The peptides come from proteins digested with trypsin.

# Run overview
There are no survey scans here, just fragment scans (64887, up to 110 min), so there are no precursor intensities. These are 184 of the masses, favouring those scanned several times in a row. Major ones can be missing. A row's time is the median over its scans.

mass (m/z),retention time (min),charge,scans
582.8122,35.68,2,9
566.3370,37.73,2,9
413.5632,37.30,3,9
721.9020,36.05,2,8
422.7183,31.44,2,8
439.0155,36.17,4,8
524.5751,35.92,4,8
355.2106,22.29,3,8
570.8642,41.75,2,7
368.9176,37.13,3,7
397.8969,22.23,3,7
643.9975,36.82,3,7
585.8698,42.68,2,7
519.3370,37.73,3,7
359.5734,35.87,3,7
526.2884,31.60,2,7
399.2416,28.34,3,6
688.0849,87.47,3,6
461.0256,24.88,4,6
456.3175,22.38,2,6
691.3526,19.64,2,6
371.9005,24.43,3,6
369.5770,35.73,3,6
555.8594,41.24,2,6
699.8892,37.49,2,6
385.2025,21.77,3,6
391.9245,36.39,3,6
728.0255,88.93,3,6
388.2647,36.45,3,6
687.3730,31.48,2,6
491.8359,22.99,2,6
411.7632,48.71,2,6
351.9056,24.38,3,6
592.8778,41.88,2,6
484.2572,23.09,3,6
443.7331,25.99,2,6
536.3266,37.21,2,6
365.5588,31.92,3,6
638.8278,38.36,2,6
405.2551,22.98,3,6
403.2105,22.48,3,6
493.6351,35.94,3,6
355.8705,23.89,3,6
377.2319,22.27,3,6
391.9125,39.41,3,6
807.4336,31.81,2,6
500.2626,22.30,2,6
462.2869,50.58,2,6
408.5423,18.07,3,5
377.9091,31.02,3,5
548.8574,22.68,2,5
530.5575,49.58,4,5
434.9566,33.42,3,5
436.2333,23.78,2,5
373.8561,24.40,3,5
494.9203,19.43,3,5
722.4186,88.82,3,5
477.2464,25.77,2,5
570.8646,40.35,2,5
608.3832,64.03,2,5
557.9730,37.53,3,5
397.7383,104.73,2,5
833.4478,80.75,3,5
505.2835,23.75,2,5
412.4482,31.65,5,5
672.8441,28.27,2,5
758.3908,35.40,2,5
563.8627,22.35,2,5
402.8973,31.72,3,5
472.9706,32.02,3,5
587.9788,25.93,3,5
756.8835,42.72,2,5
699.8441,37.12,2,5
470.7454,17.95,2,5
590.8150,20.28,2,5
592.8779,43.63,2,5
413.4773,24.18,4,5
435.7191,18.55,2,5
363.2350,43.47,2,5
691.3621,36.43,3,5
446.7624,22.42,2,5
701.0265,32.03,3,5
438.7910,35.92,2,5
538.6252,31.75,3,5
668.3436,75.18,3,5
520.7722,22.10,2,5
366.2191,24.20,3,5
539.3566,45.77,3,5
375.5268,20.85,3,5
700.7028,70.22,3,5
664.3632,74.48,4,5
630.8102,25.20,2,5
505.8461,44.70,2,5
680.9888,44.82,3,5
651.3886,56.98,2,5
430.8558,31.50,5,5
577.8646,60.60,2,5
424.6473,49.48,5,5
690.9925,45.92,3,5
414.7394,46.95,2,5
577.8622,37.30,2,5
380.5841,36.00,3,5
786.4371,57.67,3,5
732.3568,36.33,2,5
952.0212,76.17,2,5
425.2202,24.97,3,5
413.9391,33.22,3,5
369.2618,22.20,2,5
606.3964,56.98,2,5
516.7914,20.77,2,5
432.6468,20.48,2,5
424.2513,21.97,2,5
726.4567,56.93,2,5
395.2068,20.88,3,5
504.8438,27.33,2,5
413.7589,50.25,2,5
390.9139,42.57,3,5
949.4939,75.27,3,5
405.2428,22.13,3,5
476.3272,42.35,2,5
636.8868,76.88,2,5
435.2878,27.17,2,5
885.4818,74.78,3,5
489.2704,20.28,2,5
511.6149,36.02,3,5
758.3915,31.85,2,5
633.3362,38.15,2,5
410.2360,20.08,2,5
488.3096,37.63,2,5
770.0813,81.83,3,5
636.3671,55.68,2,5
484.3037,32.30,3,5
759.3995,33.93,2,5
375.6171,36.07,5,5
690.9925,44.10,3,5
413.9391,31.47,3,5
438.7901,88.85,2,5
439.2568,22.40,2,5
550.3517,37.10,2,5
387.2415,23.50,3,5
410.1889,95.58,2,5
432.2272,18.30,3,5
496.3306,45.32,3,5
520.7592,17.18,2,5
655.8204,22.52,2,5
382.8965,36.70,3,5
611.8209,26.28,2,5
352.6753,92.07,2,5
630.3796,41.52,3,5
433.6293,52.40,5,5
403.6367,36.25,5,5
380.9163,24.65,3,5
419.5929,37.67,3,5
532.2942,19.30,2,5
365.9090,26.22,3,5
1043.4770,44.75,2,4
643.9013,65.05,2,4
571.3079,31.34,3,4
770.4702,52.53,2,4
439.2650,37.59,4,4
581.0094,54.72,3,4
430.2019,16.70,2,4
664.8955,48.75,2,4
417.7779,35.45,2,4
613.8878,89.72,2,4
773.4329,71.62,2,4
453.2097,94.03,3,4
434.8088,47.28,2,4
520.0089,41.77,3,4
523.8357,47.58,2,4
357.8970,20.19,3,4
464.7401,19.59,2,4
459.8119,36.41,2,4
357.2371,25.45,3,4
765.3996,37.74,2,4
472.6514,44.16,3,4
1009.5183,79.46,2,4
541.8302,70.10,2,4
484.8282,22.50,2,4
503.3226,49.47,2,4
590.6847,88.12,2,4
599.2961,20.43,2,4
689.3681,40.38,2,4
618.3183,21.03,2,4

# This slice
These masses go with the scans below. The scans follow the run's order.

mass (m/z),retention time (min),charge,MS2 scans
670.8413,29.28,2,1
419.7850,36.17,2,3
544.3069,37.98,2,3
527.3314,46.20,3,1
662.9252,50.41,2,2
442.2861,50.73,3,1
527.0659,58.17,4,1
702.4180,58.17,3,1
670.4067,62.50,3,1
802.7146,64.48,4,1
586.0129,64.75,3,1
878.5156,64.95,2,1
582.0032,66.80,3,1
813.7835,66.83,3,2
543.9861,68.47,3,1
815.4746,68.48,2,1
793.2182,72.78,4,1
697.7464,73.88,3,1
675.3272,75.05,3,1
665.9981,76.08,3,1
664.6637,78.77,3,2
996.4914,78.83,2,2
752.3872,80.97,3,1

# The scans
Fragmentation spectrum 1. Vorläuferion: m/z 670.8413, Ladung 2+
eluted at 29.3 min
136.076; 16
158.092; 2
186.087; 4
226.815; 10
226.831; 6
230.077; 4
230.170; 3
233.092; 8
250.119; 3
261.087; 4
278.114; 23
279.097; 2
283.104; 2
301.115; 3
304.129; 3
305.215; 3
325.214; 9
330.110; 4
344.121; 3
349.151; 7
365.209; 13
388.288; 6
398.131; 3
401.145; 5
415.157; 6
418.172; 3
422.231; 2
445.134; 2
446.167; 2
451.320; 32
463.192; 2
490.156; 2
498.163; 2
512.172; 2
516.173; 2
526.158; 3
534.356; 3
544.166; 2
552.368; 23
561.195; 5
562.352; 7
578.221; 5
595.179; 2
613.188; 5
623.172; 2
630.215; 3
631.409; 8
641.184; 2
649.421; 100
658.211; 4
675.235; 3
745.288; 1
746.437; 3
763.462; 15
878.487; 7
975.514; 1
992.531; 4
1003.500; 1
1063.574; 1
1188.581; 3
Candidates:
* YNANDNPTK[TMTpro] | 0.99
Interpreted peaks: 136.076: imm. Y | 158.092: internal NA-CO | 186.087: internal NA | 230.077: internal ND | 250.119: a2+ | 261.087: b2-NH3+ | 278.114: b2+ | 301.115: internal AND | 305.215: intact tag | 344.121: internal NDN | 349.151: b3+ | 415.157: internal NAND | 446.167: b4-NH3+ | 451.320: y1+ | 463.192: b4+ | 534.356: y2-H2O+ | 552.368: y2+ | 561.195: b5-NH3+ | 578.221: b5+ | 631.409: y3-H2O+ | 649.421: y3+ | 675.235: b6-NH3+ | 746.437: y4-NH3+ | 763.462: y4+ | 878.487: y5+ | 975.514: y6-NH3+ | 992.531: y6+ | 1063.574: y7+

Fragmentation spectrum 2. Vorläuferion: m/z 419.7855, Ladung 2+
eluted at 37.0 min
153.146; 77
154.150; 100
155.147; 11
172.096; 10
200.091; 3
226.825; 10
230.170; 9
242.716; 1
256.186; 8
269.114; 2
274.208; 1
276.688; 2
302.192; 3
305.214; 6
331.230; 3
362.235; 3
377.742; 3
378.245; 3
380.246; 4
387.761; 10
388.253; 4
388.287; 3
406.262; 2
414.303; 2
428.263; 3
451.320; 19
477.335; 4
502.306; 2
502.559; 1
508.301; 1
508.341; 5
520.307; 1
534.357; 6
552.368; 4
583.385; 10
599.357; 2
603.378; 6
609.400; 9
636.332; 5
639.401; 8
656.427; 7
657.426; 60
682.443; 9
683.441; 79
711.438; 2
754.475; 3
Candidates: unassigned

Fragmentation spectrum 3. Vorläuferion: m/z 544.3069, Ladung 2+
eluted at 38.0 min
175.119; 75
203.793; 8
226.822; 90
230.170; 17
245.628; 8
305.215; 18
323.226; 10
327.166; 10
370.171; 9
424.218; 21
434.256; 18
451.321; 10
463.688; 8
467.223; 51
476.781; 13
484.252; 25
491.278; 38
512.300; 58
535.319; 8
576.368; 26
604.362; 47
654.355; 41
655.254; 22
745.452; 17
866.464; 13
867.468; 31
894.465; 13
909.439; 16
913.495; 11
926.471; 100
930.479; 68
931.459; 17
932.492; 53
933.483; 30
Candidates:
* [TMTpro]-EGLPPDR | 0.30
Interpreted peaks: 175.119: y1+ | 305.215: intact tag | 370.171: y3-NH3+ | 434.256: b1+ | 467.223: y4-NH3+ | 484.252: y4+ | 491.278: b2+ | 576.368: a3+ | 604.362: b3+ | 654.355: y6+ | 913.495: b6+

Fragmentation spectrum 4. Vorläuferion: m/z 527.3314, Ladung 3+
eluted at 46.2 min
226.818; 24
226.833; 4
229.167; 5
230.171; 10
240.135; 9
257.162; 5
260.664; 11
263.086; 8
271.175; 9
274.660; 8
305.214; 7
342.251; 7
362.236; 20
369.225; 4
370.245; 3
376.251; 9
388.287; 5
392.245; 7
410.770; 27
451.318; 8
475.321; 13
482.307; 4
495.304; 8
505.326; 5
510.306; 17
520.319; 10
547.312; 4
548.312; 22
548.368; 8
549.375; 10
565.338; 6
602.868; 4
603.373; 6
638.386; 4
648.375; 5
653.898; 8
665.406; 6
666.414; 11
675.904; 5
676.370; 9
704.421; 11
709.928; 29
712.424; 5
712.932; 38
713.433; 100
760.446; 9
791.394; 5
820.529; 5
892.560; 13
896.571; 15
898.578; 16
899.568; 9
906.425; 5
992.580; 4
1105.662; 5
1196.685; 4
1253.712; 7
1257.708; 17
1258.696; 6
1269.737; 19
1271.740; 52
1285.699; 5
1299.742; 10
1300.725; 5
Candidates:
* [TMTpro]-AVIGDK[TMTpro]GGVR | 0.90
Interpreted peaks: 257.162: y2-NH3+ | 305.214: intact tag | 369.225: y8+++ | 376.251: b1+ | 410.770: y5++ | 475.321: b2+ | 602.868: y9++ | 653.898: b8++ | 760.446: b5+ | 820.529: y5+ | 992.580: y7+ | 1105.662: y8+

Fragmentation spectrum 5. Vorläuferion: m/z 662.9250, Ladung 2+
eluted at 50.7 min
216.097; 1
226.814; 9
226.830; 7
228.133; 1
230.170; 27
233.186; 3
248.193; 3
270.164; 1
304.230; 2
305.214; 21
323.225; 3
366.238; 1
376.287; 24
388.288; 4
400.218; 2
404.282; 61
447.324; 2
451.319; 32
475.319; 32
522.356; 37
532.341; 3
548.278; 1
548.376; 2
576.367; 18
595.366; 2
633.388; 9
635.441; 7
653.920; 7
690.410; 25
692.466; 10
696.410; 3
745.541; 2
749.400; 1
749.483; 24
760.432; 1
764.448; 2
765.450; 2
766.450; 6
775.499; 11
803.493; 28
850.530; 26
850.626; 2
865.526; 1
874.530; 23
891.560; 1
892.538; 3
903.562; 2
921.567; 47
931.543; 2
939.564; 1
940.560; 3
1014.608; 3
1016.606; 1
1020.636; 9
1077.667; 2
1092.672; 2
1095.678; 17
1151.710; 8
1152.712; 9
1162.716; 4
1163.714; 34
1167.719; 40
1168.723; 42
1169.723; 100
Candidates:
* [TMTpro]-VATGGIAK[TMTpro] | 0.99
Interpreted peaks: 216.097: internal TGG | 228.133: internal GGI | 305.214: intact tag | 376.287: a1+ | 404.282: b1+ | 447.324: a2+ | 451.319: y1+ | 475.319: b2+ | 522.356: y2+ | 548.376: a3+ | 576.367: b3+ | 633.388: b4+ | 635.441: y3+ | 653.920: prec-H2O++ | 690.410: b5+ | 692.466: y4+ | 749.483: y5+ | 775.499: a6+ | 803.493: b6+ | 850.530: y6+ | 874.530: b7+ | 903.562: y7-H2O+ | 921.567: y7+

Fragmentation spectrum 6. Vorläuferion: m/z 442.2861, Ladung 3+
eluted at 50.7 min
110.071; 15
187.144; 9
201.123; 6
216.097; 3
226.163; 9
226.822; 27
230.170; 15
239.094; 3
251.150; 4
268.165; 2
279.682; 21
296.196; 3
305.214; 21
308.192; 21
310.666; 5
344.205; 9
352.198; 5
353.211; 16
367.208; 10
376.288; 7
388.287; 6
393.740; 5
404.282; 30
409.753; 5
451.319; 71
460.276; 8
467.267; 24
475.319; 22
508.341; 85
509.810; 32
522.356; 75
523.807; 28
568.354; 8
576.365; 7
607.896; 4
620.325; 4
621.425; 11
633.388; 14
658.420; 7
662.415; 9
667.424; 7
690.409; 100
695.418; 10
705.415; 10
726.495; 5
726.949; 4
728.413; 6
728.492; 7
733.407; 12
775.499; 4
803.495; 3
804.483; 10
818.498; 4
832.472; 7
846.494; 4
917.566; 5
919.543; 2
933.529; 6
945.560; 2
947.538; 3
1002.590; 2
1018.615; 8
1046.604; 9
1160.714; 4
Same neutral mass as scan 5, in a different charge state and at about the same time. The peaks in common include that scan's b1+, b2+, b3+, b4+, b5+, b6+, y1+ and y2+.
Candidates:
* [TMTpro]-VATGGIAK[TMTpro] | 0.99
Interpreted peaks: 216.097: internal TGG | 226.163: y1++ | 305.214: intact tag | 376.288: a1+ | 404.282: b1+ | 451.319: y1+ | 475.319: b2+ | 522.356: y2+ | 576.365: b3+ | 633.388: b4+ | 662.415: a5+ | 690.409: b5+ | 775.499: a6+ | 803.495: b6+

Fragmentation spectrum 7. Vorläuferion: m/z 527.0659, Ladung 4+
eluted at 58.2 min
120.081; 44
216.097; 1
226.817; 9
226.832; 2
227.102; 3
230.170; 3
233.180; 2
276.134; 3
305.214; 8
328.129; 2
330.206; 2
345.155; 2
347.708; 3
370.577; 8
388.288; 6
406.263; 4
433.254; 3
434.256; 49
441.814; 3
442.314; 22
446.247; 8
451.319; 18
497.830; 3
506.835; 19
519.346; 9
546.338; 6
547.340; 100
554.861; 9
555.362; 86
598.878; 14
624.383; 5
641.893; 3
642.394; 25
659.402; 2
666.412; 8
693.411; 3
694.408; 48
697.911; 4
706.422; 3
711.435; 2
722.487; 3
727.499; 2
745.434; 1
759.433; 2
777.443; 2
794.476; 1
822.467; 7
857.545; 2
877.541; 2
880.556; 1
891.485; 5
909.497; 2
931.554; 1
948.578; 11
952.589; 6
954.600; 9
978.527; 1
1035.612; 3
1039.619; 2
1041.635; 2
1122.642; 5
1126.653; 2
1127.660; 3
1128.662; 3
Candidates:
* [TMTpro]-ELFQSSPEK[TMTpro]K[TMTpro] | 0.99
Interpreted peaks: 120.081: imm. F | 216.097: internal QS | 227.102: internal PE | 276.134: internal FQ | 305.214: intact tag | 370.577: y4+++ | 406.263: a1+ | 434.256: b1+ | 442.314: y2++ | 451.319: y1+ | 497.830: y3-H2O++ | 506.835: y3++ | 519.346: a2+ | 547.340: b2+ | 555.362: y4++ | 598.878: y5++ | 642.394: y6++ | 659.402: internal PEK[TMTpro] | 666.412: a3+ | 694.408: b3+ | 697.911: y7-NH3++ | 706.422: y7++ | 794.476: a4+ | 822.467: b4+ | 891.485: b5-H2O+ | 909.497: b5+ | 978.527: b6-H2O+

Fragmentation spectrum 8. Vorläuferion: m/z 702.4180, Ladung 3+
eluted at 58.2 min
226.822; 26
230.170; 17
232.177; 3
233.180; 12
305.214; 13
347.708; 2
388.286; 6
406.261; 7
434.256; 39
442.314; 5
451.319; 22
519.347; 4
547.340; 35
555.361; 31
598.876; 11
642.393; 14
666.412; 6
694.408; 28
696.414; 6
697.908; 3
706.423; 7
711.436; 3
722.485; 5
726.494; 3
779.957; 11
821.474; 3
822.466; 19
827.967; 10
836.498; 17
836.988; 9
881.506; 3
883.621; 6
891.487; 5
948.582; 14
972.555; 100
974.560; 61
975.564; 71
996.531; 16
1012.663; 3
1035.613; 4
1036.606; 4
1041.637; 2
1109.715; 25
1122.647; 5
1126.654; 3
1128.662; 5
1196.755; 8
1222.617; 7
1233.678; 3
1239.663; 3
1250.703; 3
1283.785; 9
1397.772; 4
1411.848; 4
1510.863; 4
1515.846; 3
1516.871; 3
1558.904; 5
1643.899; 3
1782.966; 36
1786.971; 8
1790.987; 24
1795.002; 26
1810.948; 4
Same neutral mass as scan 7, in a different charge state and at about the same time. Recurring here: that scan's b3+, b4+, y1+, y2++, y4++, y5++, y6++ and y7++.
Candidates:
* [TMTpro]-ELFQSSPEK[TMTpro]K[TMTpro] | 0.99
Interpreted peaks: 305.214: intact tag | 406.261: a1+ | 434.256: b1+ | 442.314: y2++ | 451.319: y1+ | 519.347: a2+ | 547.340: b2+ | 555.361: y4++ | 598.876: y5++ | 642.393: y6++ | 666.412: a3+ | 694.408: b3+ | 696.414: prec-H2O+++ | 697.908: y7-NH3++ | 706.423: y7++ | 779.957: y8++ | 822.466: b4+ | 827.967: b9++ | 836.498: y9++ | 883.621: y2+ | 891.487: b5-H2O+ | 996.531: b6+ | 1012.663: y3+ | 1109.715: y4+ | 1196.755: y5+ | 1222.617: b8+ | 1283.785: y6+ | 1411.848: y7+ | 1558.904: y8+

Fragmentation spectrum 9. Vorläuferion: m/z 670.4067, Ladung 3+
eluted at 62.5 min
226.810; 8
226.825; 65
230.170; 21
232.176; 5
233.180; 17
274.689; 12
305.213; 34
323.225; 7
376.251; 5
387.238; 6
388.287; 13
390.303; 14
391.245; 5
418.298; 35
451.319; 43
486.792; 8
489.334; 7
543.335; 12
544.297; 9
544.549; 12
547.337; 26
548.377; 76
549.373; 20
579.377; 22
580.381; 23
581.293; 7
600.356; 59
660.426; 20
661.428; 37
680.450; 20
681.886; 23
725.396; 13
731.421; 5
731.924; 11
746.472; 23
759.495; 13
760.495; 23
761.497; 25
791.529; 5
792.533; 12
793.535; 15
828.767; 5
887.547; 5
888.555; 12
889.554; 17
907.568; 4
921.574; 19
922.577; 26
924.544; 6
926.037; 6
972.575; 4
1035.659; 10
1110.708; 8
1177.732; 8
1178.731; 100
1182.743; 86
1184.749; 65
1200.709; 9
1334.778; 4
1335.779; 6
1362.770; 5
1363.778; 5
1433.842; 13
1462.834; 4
Candidates:
* [TMTpro]-RLPAETINYVPK[TMTpro] | 0.99
Interpreted peaks: 274.689: y2++ | 305.213: intact tag | 451.319: y1+ | 486.792: b6++ | 543.335: b7++ | 548.377: y2+ | 600.356: b8++ | 681.886: b9++ | 731.421: b10++ | 924.544: y5+ | 972.575: b6+ | 1334.778: a9+ | 1335.779: a9+ isotope | 1362.770: b9+ | 1363.778: b9+ isotope

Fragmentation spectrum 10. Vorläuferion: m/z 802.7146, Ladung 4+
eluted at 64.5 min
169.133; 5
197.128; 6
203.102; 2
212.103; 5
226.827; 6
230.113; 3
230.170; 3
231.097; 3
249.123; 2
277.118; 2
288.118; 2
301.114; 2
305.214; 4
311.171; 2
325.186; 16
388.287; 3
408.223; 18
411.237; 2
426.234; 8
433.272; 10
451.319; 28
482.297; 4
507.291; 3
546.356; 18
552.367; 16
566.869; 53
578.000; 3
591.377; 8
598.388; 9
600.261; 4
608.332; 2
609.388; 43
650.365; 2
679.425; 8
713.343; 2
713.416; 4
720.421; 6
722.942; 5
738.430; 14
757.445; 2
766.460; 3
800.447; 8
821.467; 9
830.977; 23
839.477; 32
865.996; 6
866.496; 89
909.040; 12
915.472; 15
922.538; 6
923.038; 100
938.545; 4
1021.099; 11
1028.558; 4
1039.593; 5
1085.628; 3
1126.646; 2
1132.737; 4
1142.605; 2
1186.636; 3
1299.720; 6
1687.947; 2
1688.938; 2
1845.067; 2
Candidates:
* [TMTpro]-QLPGK[TMTpro]PQSSEAIPVQTVTEGTK[TMTpro] | 0.99
Interpreted peaks: 169.133: internal PV-CO | 197.128: internal PV | 203.102: internal TE-CO | 212.103: internal QT-H2O | 230.113: internal QT | 231.097: internal TE | 288.118: internal SEA | 305.214: intact tag | 325.186: internal PVQ | 411.237: y5-H2O++ | 426.234: internal PVQT | 433.272: b1+ | 451.319: y1+ | 546.356: b2+ | 552.367: y2+ | 566.869: b5++ | 591.377: y3-H2O+ | 600.261: internal PQSSEA | 609.388: y3+ | 679.425: b7++ | 720.421: y4-H2O+ | 722.942: b8++ | 738.430: y4+ | 757.445: b9-H2O++ | 766.460: b9++ | 821.467: y5-H2O+ | 830.977: b10++ | 839.477: y5+ | 866.496: b11++ | 923.038: b12++ | 938.545: y6+ | 1021.099: b14++ | 1039.593: y7+ | 1126.646: b16-H2O++ | 1132.737: b5+ | 1845.067: b12+

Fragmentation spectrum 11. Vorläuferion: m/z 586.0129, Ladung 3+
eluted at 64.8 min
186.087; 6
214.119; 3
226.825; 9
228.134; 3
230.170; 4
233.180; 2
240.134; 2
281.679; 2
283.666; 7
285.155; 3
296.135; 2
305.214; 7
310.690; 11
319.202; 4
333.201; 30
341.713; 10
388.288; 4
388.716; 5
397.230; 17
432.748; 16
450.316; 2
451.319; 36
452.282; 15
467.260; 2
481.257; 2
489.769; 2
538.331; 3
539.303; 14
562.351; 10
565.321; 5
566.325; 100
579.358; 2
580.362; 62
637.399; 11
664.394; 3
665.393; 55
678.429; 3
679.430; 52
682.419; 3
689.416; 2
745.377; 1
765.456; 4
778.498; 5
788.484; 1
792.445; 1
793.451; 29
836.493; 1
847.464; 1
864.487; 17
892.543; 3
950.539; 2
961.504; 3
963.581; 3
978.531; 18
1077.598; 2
Candidates:
* [TMTpro]-FNVQANVVEK[TMTpro] | 0.99
Interpreted peaks: 186.087: internal AN | 214.119: internal NV | 228.134: internal VQ | 281.679: y2-H2O++ | 285.155: internal ANV | 305.214: intact tag | 451.319: y1+ | 452.282: b1+ | 538.331: a2+ | 562.351: y2-H2O+ | 566.325: b2+ | 580.362: y2+ | 637.399: a3+ | 665.393: b3+ | 679.430: y3+ | 765.456: a4+ | 778.498: y4+ | 793.451: b4+ | 836.493: a5+ | 847.464: b5-NH3+ | 864.487: b5+ | 892.543: y5+ | 950.539: a6+ | 961.504: b6-NH3+ | 963.581: y6+ | 978.531: b6+ | 1077.598: b7+

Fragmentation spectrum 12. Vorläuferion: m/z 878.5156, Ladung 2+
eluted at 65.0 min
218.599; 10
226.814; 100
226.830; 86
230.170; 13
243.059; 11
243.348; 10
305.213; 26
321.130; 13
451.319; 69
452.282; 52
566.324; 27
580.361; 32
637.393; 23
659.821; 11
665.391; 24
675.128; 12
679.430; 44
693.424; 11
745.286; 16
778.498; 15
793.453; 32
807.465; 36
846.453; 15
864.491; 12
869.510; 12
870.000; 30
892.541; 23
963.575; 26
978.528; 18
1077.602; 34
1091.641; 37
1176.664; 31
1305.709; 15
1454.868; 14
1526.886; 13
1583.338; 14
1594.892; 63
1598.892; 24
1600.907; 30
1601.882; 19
Same neutral mass as scan 11, in a different charge state and at about the same time. The peaks in common include scan 11's b6+, b7+, y1+, y2+, y3+, y4+, y5+ and y6+.
Candidates:
* [TMTpro]-FNVQANVVEK[TMTpro] | 0.99
Interpreted peaks: 305.213: intact tag | 451.319: y1+ | 452.282: b1+ | 566.324: b2+ | 580.361: y2+ | 637.393: a3+ | 665.391: b3+ | 679.430: y3+ | 778.498: y4+ | 793.453: b4+ | 864.491: b5+ | 869.510: prec-H2O++ | 870.000: prec-NH3++ | 892.541: y5+ | 963.575: y6+ | 978.528: b6+ | 1077.602: b7+ | 1091.641: y7+ | 1176.664: b8+ | 1305.709: b9+

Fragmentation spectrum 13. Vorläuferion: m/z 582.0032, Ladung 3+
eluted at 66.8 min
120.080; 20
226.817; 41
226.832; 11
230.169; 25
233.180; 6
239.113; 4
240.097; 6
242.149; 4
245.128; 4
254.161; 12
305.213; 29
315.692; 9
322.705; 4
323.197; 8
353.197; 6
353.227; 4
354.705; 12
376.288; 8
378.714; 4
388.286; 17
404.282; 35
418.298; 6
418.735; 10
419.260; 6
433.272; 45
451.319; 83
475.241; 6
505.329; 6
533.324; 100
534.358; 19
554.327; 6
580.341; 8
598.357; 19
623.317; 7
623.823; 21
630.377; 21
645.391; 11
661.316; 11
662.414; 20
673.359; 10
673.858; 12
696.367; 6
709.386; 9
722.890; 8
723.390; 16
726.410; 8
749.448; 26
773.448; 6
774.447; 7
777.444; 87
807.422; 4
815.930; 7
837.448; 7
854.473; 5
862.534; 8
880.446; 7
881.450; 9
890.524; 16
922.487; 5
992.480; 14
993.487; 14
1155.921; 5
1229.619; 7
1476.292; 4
Candidates:
* [TMTpro]-VEPFLQQM[Oxidation]K[TMTpro] | 0.99
Interpreted peaks: 120.080: imm. F | 242.149: internal LQ | 245.128: internal PF | 305.213: intact tag | 376.288: a1+ | 404.282: b1+ | 451.319: y1+ | 505.329: a2+ | 533.324: b2+ | 534.358: y2-CH4SO+ | 598.357: y2+ | 630.377: b3+ | 662.414: y3-CH4SO+ | 709.386: y3-NH3+ | 726.410: y3+ | 749.448: a4+ | 777.444: b4+ | 837.448: y4-NH3+ | 854.473: y4+ | 862.534: a5+ | 890.524: b5+
Probable second peptide in the scan: [TMTpro]-QFDGQVVPRPPHWGGWR (4+, m/z 581.56): 475.241: y4+ | 580.341: b2+ | 661.316: y5+ | 880.446: b5+ | 992.480: y8+

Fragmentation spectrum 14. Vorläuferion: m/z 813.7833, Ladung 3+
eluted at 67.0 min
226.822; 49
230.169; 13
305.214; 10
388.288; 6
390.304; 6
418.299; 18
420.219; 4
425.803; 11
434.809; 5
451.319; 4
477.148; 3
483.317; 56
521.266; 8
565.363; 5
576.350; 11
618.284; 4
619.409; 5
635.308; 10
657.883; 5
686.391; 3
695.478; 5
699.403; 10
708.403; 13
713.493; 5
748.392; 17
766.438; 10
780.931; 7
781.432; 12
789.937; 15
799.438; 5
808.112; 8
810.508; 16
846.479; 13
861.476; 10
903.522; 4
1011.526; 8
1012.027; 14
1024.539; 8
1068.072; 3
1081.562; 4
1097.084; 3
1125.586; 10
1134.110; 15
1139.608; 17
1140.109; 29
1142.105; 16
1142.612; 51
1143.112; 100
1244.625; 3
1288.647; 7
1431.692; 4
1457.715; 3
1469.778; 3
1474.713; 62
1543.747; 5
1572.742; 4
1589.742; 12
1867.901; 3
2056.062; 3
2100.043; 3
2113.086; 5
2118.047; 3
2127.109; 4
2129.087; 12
Candidates:
* [TMTpro]-IK[TMTpro]N[Deamidated]GEYTYIINTTSGR | 0.99
Interpreted peaks: 305.214: intact tag | 390.304: a1+ | 418.299: b1+ | 420.219: y4+ | 425.803: b2++ | 483.317: b3++ | 521.266: y5+ | 576.350: b5++ | 618.284: y6-NH3+ | 635.308: y6+ | 657.883: b6++ | 699.403: b7-H2O++ | 708.403: b7++ | 748.392: y7+ | 780.931: b8-H2O++ | 781.432: b8-H2O++ isotope | 789.937: b8++ | 808.112: prec-NH3+++ | 846.479: b9++ | 861.476: y8+ | 1011.526: y15++ | 1012.027: y15++ isotope | 1024.539: y9+ | 1125.586: y10+ | 1288.647: y11+ | 1474.713: y13+ | 1589.742: y14+

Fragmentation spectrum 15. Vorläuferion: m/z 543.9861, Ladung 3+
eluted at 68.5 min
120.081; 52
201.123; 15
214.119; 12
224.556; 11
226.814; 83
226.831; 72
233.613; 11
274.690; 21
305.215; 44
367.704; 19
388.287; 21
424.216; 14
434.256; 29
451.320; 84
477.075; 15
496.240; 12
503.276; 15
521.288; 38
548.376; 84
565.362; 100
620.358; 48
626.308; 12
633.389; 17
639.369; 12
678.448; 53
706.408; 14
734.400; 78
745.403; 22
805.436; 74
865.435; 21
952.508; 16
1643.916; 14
Candidates:
* [TMTpro]-ESVNAFLNK[TMTpro] | 0.99
Interpreted peaks: 120.081: imm. F | 214.119: internal VN | 305.215: intact tag | 434.256: b1+ | 451.320: y1+ | 503.276: b2-H2O+ | 521.288: b2+ | 565.362: y2+ | 620.358: b3+ | 678.448: y3+ | 706.408: a4+ | 734.400: b4+ | 805.436: b5+ | 952.508: b6+

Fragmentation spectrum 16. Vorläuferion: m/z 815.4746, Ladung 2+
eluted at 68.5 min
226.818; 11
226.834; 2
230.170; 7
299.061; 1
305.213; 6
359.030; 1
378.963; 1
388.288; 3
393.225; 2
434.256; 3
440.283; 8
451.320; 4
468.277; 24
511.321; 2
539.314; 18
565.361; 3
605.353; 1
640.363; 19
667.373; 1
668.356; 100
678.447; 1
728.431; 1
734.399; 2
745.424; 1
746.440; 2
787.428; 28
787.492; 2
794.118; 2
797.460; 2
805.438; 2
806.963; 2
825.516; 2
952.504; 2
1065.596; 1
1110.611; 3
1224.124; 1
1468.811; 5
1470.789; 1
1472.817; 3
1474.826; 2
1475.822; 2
Same neutral mass as scan 15, in a different charge state and at about the same time. Shared peaks include that scan's b1+, b4+, b5+, b6+, y1+, y2+ and y3+.
Candidates:
* [TMTpro]-ESVNAFLNK[TMTpro] | 0.99
Interpreted peaks: 305.213: intact tag | 434.256: b1+ | 451.320: y1+ | 565.361: y2+ | 678.447: y3+ | 734.399: b4+ | 787.428: b5-H2O+ | 805.438: b5+ | 806.963: prec-NH3++ | 825.516: y4+ | 952.504: b6+ | 1065.596: b7+

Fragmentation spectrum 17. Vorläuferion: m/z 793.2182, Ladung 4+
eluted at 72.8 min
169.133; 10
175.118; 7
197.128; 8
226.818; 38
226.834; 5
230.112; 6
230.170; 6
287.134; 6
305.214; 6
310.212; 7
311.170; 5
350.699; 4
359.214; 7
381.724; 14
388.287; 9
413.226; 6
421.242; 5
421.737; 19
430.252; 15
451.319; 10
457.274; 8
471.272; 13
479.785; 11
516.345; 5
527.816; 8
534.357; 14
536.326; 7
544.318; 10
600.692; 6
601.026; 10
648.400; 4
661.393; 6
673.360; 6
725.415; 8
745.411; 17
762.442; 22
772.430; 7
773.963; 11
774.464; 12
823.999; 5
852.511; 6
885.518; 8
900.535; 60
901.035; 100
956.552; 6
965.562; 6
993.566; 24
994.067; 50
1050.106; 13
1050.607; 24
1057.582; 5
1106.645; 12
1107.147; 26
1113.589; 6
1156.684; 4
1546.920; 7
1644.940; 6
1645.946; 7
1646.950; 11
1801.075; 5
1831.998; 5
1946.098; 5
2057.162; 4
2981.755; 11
Candidates:
* TK[TMTpro]NNPVLIGEPGVGK[TMTpro]TAIVEGLAQR | 0.99
Interpreted peaks: 169.133: internal PV-CO | 175.118: y1+ | 197.128: internal PV | 305.214: intact tag | 310.212: internal PVL | 311.170: internal NPV | 381.724: b4++ | 421.242: b5-H2O++ | 421.737: b5-NH3++ | 430.252: b5++ | 471.272: b6-NH3++ | 479.785: b6++ | 516.345: b2-H2O+ | 527.816: b7-NH3++ | 534.357: b2+ | 536.326: b7++ | 544.318: y5+ | 600.692: y15+++ | 601.026: y15+++ isotope | 648.400: b3+ | 661.393: internal K[TMTpro]NN | 673.360: y6+ | 725.415: b11-H2O++ | 745.411: b4-NH3+ | 762.442: b4+ | 772.430: y7+ | 773.963: y12++ | 774.464: y12++ isotope | 885.518: y8+ | 900.535: y15++ | 901.035: y15++ isotope | 956.552: y9+ | 993.566: y17++ | 994.067: y17++ isotope | 1050.106: y18++ | 1050.607: y18++ isotope | 1106.645: y19++ | 1107.147: y19++ isotope | 1546.920: y12+

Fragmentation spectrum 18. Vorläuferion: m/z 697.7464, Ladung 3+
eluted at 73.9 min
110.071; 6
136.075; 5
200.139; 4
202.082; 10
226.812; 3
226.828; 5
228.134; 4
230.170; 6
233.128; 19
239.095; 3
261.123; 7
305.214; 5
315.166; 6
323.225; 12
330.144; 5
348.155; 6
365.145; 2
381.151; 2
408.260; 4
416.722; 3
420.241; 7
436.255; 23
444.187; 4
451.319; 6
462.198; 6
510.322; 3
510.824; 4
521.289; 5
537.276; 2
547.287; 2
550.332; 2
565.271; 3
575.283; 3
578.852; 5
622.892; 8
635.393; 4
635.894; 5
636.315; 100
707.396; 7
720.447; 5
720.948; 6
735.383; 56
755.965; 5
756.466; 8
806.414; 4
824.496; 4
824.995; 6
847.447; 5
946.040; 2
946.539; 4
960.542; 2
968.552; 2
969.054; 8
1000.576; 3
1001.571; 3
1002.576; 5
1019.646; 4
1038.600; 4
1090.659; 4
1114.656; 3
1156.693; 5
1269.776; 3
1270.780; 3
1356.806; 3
Candidates: unassigned

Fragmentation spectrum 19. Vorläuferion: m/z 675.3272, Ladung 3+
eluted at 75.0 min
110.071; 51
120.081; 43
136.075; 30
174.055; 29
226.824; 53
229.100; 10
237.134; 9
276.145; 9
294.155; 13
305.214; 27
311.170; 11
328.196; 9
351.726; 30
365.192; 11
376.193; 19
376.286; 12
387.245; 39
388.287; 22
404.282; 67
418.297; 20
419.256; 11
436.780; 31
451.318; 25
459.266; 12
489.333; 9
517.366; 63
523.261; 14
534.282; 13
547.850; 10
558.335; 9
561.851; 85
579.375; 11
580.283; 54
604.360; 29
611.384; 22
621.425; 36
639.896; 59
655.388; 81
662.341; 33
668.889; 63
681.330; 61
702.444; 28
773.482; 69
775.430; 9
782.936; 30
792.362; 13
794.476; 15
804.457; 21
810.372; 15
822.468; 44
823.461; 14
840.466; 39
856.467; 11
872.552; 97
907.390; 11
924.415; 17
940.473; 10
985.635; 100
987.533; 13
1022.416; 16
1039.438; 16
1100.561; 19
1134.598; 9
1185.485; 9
Candidates:
* [TMTpro]-VLSW[Dioxidation]YDNETGFSNR | 0.90
Interpreted peaks: 120.081: imm. F | 136.075: imm. Y | 305.214: intact tag | 376.193: y3+ | 376.286: a1+ | 404.282: b1+ | 517.366: b2+ | 523.261: y4+ | 580.283: y5+ | 681.330: y6+ | 792.362: y7-H2O+ | 794.476: a4+ | 804.457: b4-H2O+ | 810.372: y7+ | 822.468: b4+ | 907.390: y8-NH3+ | 924.415: y8+ | 1022.416: y9-NH3+ | 1039.438: y9+ | 1100.561: b6+ | 1185.485: y10-NH3+

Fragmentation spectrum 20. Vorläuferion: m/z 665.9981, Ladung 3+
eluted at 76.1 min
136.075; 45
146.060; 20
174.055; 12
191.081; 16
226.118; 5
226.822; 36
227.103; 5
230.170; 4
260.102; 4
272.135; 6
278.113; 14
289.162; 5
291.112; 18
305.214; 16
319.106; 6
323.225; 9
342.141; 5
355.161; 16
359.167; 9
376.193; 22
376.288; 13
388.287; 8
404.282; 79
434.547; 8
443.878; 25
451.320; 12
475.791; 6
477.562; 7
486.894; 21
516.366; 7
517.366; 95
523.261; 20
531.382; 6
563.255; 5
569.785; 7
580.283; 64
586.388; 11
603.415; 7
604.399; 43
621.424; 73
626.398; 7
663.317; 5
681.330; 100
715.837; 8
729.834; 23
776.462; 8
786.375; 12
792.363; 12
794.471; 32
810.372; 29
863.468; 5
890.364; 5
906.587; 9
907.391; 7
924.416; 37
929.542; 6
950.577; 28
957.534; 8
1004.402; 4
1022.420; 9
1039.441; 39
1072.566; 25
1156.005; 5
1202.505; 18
Compared with scan 19, this peptide measures about 27.99 Da lighter. Shared peaks include scan 19's b2+, y3+, y4+, y5+, y6+, y7+, y8+ and y9+. Moved by the same mass: that scan's b4+ to 794.471, b6+ to 1072.566.
Candidates:
* [TMTpro]-VLSW[Trp->Kynurenin]YDNETGFSNR | 0.90
Interpreted peaks: 136.075: imm. Y | 260.102: internal SW[Trp->Kynurenin]-H2O | 272.135: y2-NH3+ | 278.113: internal SW[Trp->Kynurenin] | 289.162: y2+ | 305.214: intact tag | 359.167: y3-NH3+ | 376.193: y3+ | 376.288: a1+ | 404.282: b1+ | 517.366: b2+ | 523.261: y4+ | 563.255: y5-NH3+ | 580.283: y5+ | 586.388: b3-H2O+ | 604.399: b3+ | 663.317: y6-H2O+ | 681.330: y6+ | 776.462: b4-H2O+ | 792.363: y7-H2O+ | 794.471: b4+ | 810.372: y7+ | 907.391: y8-NH3+ | 924.416: y8+ | 929.542: a5+ | 957.534: b5+ | 1022.420: y9-NH3+ | 1039.441: y9+ | 1072.566: b6+ | 1202.505: y10+

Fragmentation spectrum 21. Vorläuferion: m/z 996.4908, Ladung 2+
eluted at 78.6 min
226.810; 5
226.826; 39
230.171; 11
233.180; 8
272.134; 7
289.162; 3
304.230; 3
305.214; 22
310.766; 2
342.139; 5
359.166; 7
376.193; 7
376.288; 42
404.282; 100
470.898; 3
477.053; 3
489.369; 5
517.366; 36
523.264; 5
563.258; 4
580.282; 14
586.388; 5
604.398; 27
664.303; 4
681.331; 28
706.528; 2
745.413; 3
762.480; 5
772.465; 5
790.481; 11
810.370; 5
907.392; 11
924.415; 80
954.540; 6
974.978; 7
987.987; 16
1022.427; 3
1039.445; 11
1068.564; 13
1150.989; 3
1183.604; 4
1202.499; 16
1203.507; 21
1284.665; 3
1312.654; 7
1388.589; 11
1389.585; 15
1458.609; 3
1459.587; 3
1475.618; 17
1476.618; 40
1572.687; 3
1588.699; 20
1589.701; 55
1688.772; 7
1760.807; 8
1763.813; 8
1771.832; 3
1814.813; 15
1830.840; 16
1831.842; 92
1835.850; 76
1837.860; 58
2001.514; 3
Compared with scan 20, this peptide measures about 4.01 Da lighter. Recurring here: scan 20's y3+, y4+, y5+, y6+, y7+, y8+, y9+ and y10+. Shifted by that mass: that scan's b4+ to 790.481, b6+ to 1068.564.
Candidates:
* [TMTpro]-VLSWYDNETGFSNR | 0.99
Interpreted peaks: 272.134: y2-NH3+ | 289.162: y2+ | 305.214: intact tag | 359.166: y3-NH3+ | 376.193: y3+ | 376.288: a1+ | 404.282: b1+ | 489.369: a2+ | 517.366: b2+ | 523.264: y4+ | 563.258: y5-NH3+ | 580.282: y5+ | 586.388: b3-H2O+ | 604.398: b3+ | 664.303: y6-NH3+ | 681.331: y6+ | 762.480: a4+ | 772.465: b4-H2O+ | 790.481: b4+ | 810.370: y7+ | 907.392: y8-NH3+ | 924.415: y8+ | 987.987: prec-NH3++ | 1022.427: y9-NH3+ | 1039.445: y9+ | 1068.564: b6+ | 1202.499: y10+ | 1203.507: y10+ isotope | 1388.589: y11+ | 1389.585: y11+ isotope | 1475.618: y12+ | 1588.699: y13+

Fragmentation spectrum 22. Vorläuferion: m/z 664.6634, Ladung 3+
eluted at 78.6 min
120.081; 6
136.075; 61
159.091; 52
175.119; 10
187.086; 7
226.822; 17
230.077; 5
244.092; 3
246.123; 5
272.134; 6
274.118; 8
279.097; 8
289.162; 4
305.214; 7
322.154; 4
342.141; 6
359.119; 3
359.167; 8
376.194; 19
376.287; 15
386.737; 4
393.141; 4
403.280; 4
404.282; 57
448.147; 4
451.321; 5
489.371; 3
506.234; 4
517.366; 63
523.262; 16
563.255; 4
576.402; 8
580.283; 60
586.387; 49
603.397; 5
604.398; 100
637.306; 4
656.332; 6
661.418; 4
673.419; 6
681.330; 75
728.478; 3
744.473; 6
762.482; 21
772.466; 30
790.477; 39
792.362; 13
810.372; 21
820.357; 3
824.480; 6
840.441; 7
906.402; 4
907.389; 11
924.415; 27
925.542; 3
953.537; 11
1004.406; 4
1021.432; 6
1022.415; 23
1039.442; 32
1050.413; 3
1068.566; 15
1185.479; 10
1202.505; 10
The same neutral mass as scan 21, at another charge and at about the same time. Shared peaks include that scan's y3+, y4+, y5+, y6+, y7+, y8+, y9+ and y10+.
Candidates:
* [TMTpro]-VLSWYDNETGFSNR | 0.99
Interpreted peaks: 120.081: imm. F | 136.075: imm. Y | 159.091: imm. W | 175.119: y1+ | 230.077: internal DN | 244.092: internal NE | 246.123: internal SW-CO | 272.134: y2-NH3+ | 274.118: internal SW | 279.097: internal YD | 289.162: y2+ | 305.214: intact tag | 359.119: internal DNE | 359.167: y3-NH3+ | 376.194: y3+ | 376.287: a1+ | 393.141: internal YDN | 404.282: b1+ | 489.371: a2+ | 506.234: y4-NH3+ | 517.366: b2+ | 523.262: y4+ | 563.255: y5-NH3+ | 576.402: a3+ | 580.283: y5+ | 586.387: b3-H2O+ | 604.398: b3+ | 681.330: y6+ | 762.482: a4+ | 772.466: b4-H2O+ | 790.477: b4+ | 792.362: y7-H2O+ | 810.372: y7+ | 906.402: y8-H2O+ | 907.389: y8-NH3+ | 924.415: y8+ | 925.542: a5+ | 953.537: b5+ | 1021.432: y9-H2O+ | 1022.415: y9-NH3+ | 1039.442: y9+ | 1068.566: b6+ | 1185.479: y10-NH3+ | 1202.505: y10+

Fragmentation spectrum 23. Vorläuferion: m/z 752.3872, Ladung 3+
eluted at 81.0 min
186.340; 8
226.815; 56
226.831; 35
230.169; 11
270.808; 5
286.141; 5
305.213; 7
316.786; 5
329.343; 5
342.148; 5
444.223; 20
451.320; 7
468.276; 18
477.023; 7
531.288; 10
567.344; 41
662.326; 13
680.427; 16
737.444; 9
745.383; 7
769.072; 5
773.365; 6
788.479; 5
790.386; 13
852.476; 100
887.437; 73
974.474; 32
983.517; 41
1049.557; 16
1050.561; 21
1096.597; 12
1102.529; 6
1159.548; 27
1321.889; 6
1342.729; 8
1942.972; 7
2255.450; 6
Candidates:
* [TMTpro]-YVLGDMLGQSPQMEQVR | 0.99
Interpreted peaks: 286.141: internal LGD | 305.213: intact tag | 444.223: y7++ | 468.276: b1+ | 531.288: y4+ | 567.344: b2+ | 662.326: y5+ | 680.427: b3+ | 737.444: b4+ | 773.365: y6-NH3+ | 790.386: y6+ | 852.476: b5+ | 887.437: y7+ | 974.474: y8+ | 983.517: b6+ | 1096.597: b7+ | 1102.529: y9+ | 1159.548: y10+

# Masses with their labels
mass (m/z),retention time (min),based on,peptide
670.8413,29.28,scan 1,YNANDNPTK[TMTpro]
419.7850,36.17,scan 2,no label
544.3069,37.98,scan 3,[TMTpro]-EGLPPDR (only a guess)
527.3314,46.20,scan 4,[TMTpro]-AVIGDK[TMTpro]GGVR
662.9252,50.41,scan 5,[TMTpro]-VATGGIAK[TMTpro]
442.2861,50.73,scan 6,[TMTpro]-VATGGIAK[TMTpro]
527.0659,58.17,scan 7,[TMTpro]-ELFQSSPEK[TMTpro]K[TMTpro]
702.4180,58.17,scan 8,[TMTpro]-ELFQSSPEK[TMTpro]K[TMTpro]
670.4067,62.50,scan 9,[TMTpro]-RLPAETINYVPK[TMTpro]
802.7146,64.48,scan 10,[TMTpro]-QLPGK[TMTpro]PQSSEAIPVQTVTEGTK[TMTpro]
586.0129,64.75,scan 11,[TMTpro]-FNVQANVVEK[TMTpro]
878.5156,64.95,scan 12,[TMTpro]-FNVQANVVEK[TMTpro]
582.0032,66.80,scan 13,[TMTpro]-VEPFLQQM[Oxidation]K[TMTpro]
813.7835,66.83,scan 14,[TMTpro]-IK[TMTpro]N[Deamidated]GEYTYIINTTSGR
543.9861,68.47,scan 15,[TMTpro]-ESVNAFLNK[TMTpro]
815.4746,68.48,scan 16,[TMTpro]-ESVNAFLNK[TMTpro]
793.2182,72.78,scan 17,TK[TMTpro]NNPVLIGEPGVGK[TMTpro]TAIVEGLAQR
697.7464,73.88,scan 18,no label
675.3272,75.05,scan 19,[TMTpro]-VLSW[Dioxidation]YDNETGFSNR
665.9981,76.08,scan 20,[TMTpro]-VLSW[Trp->Kynurenin]YDNETGFSNR
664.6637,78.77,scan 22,[TMTpro]-VLSWYDNETGFSNR
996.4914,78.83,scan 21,[TMTpro]-VLSWYDNETGFSNR
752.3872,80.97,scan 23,[TMTpro]-YVLGDMLGQSPQMEQVR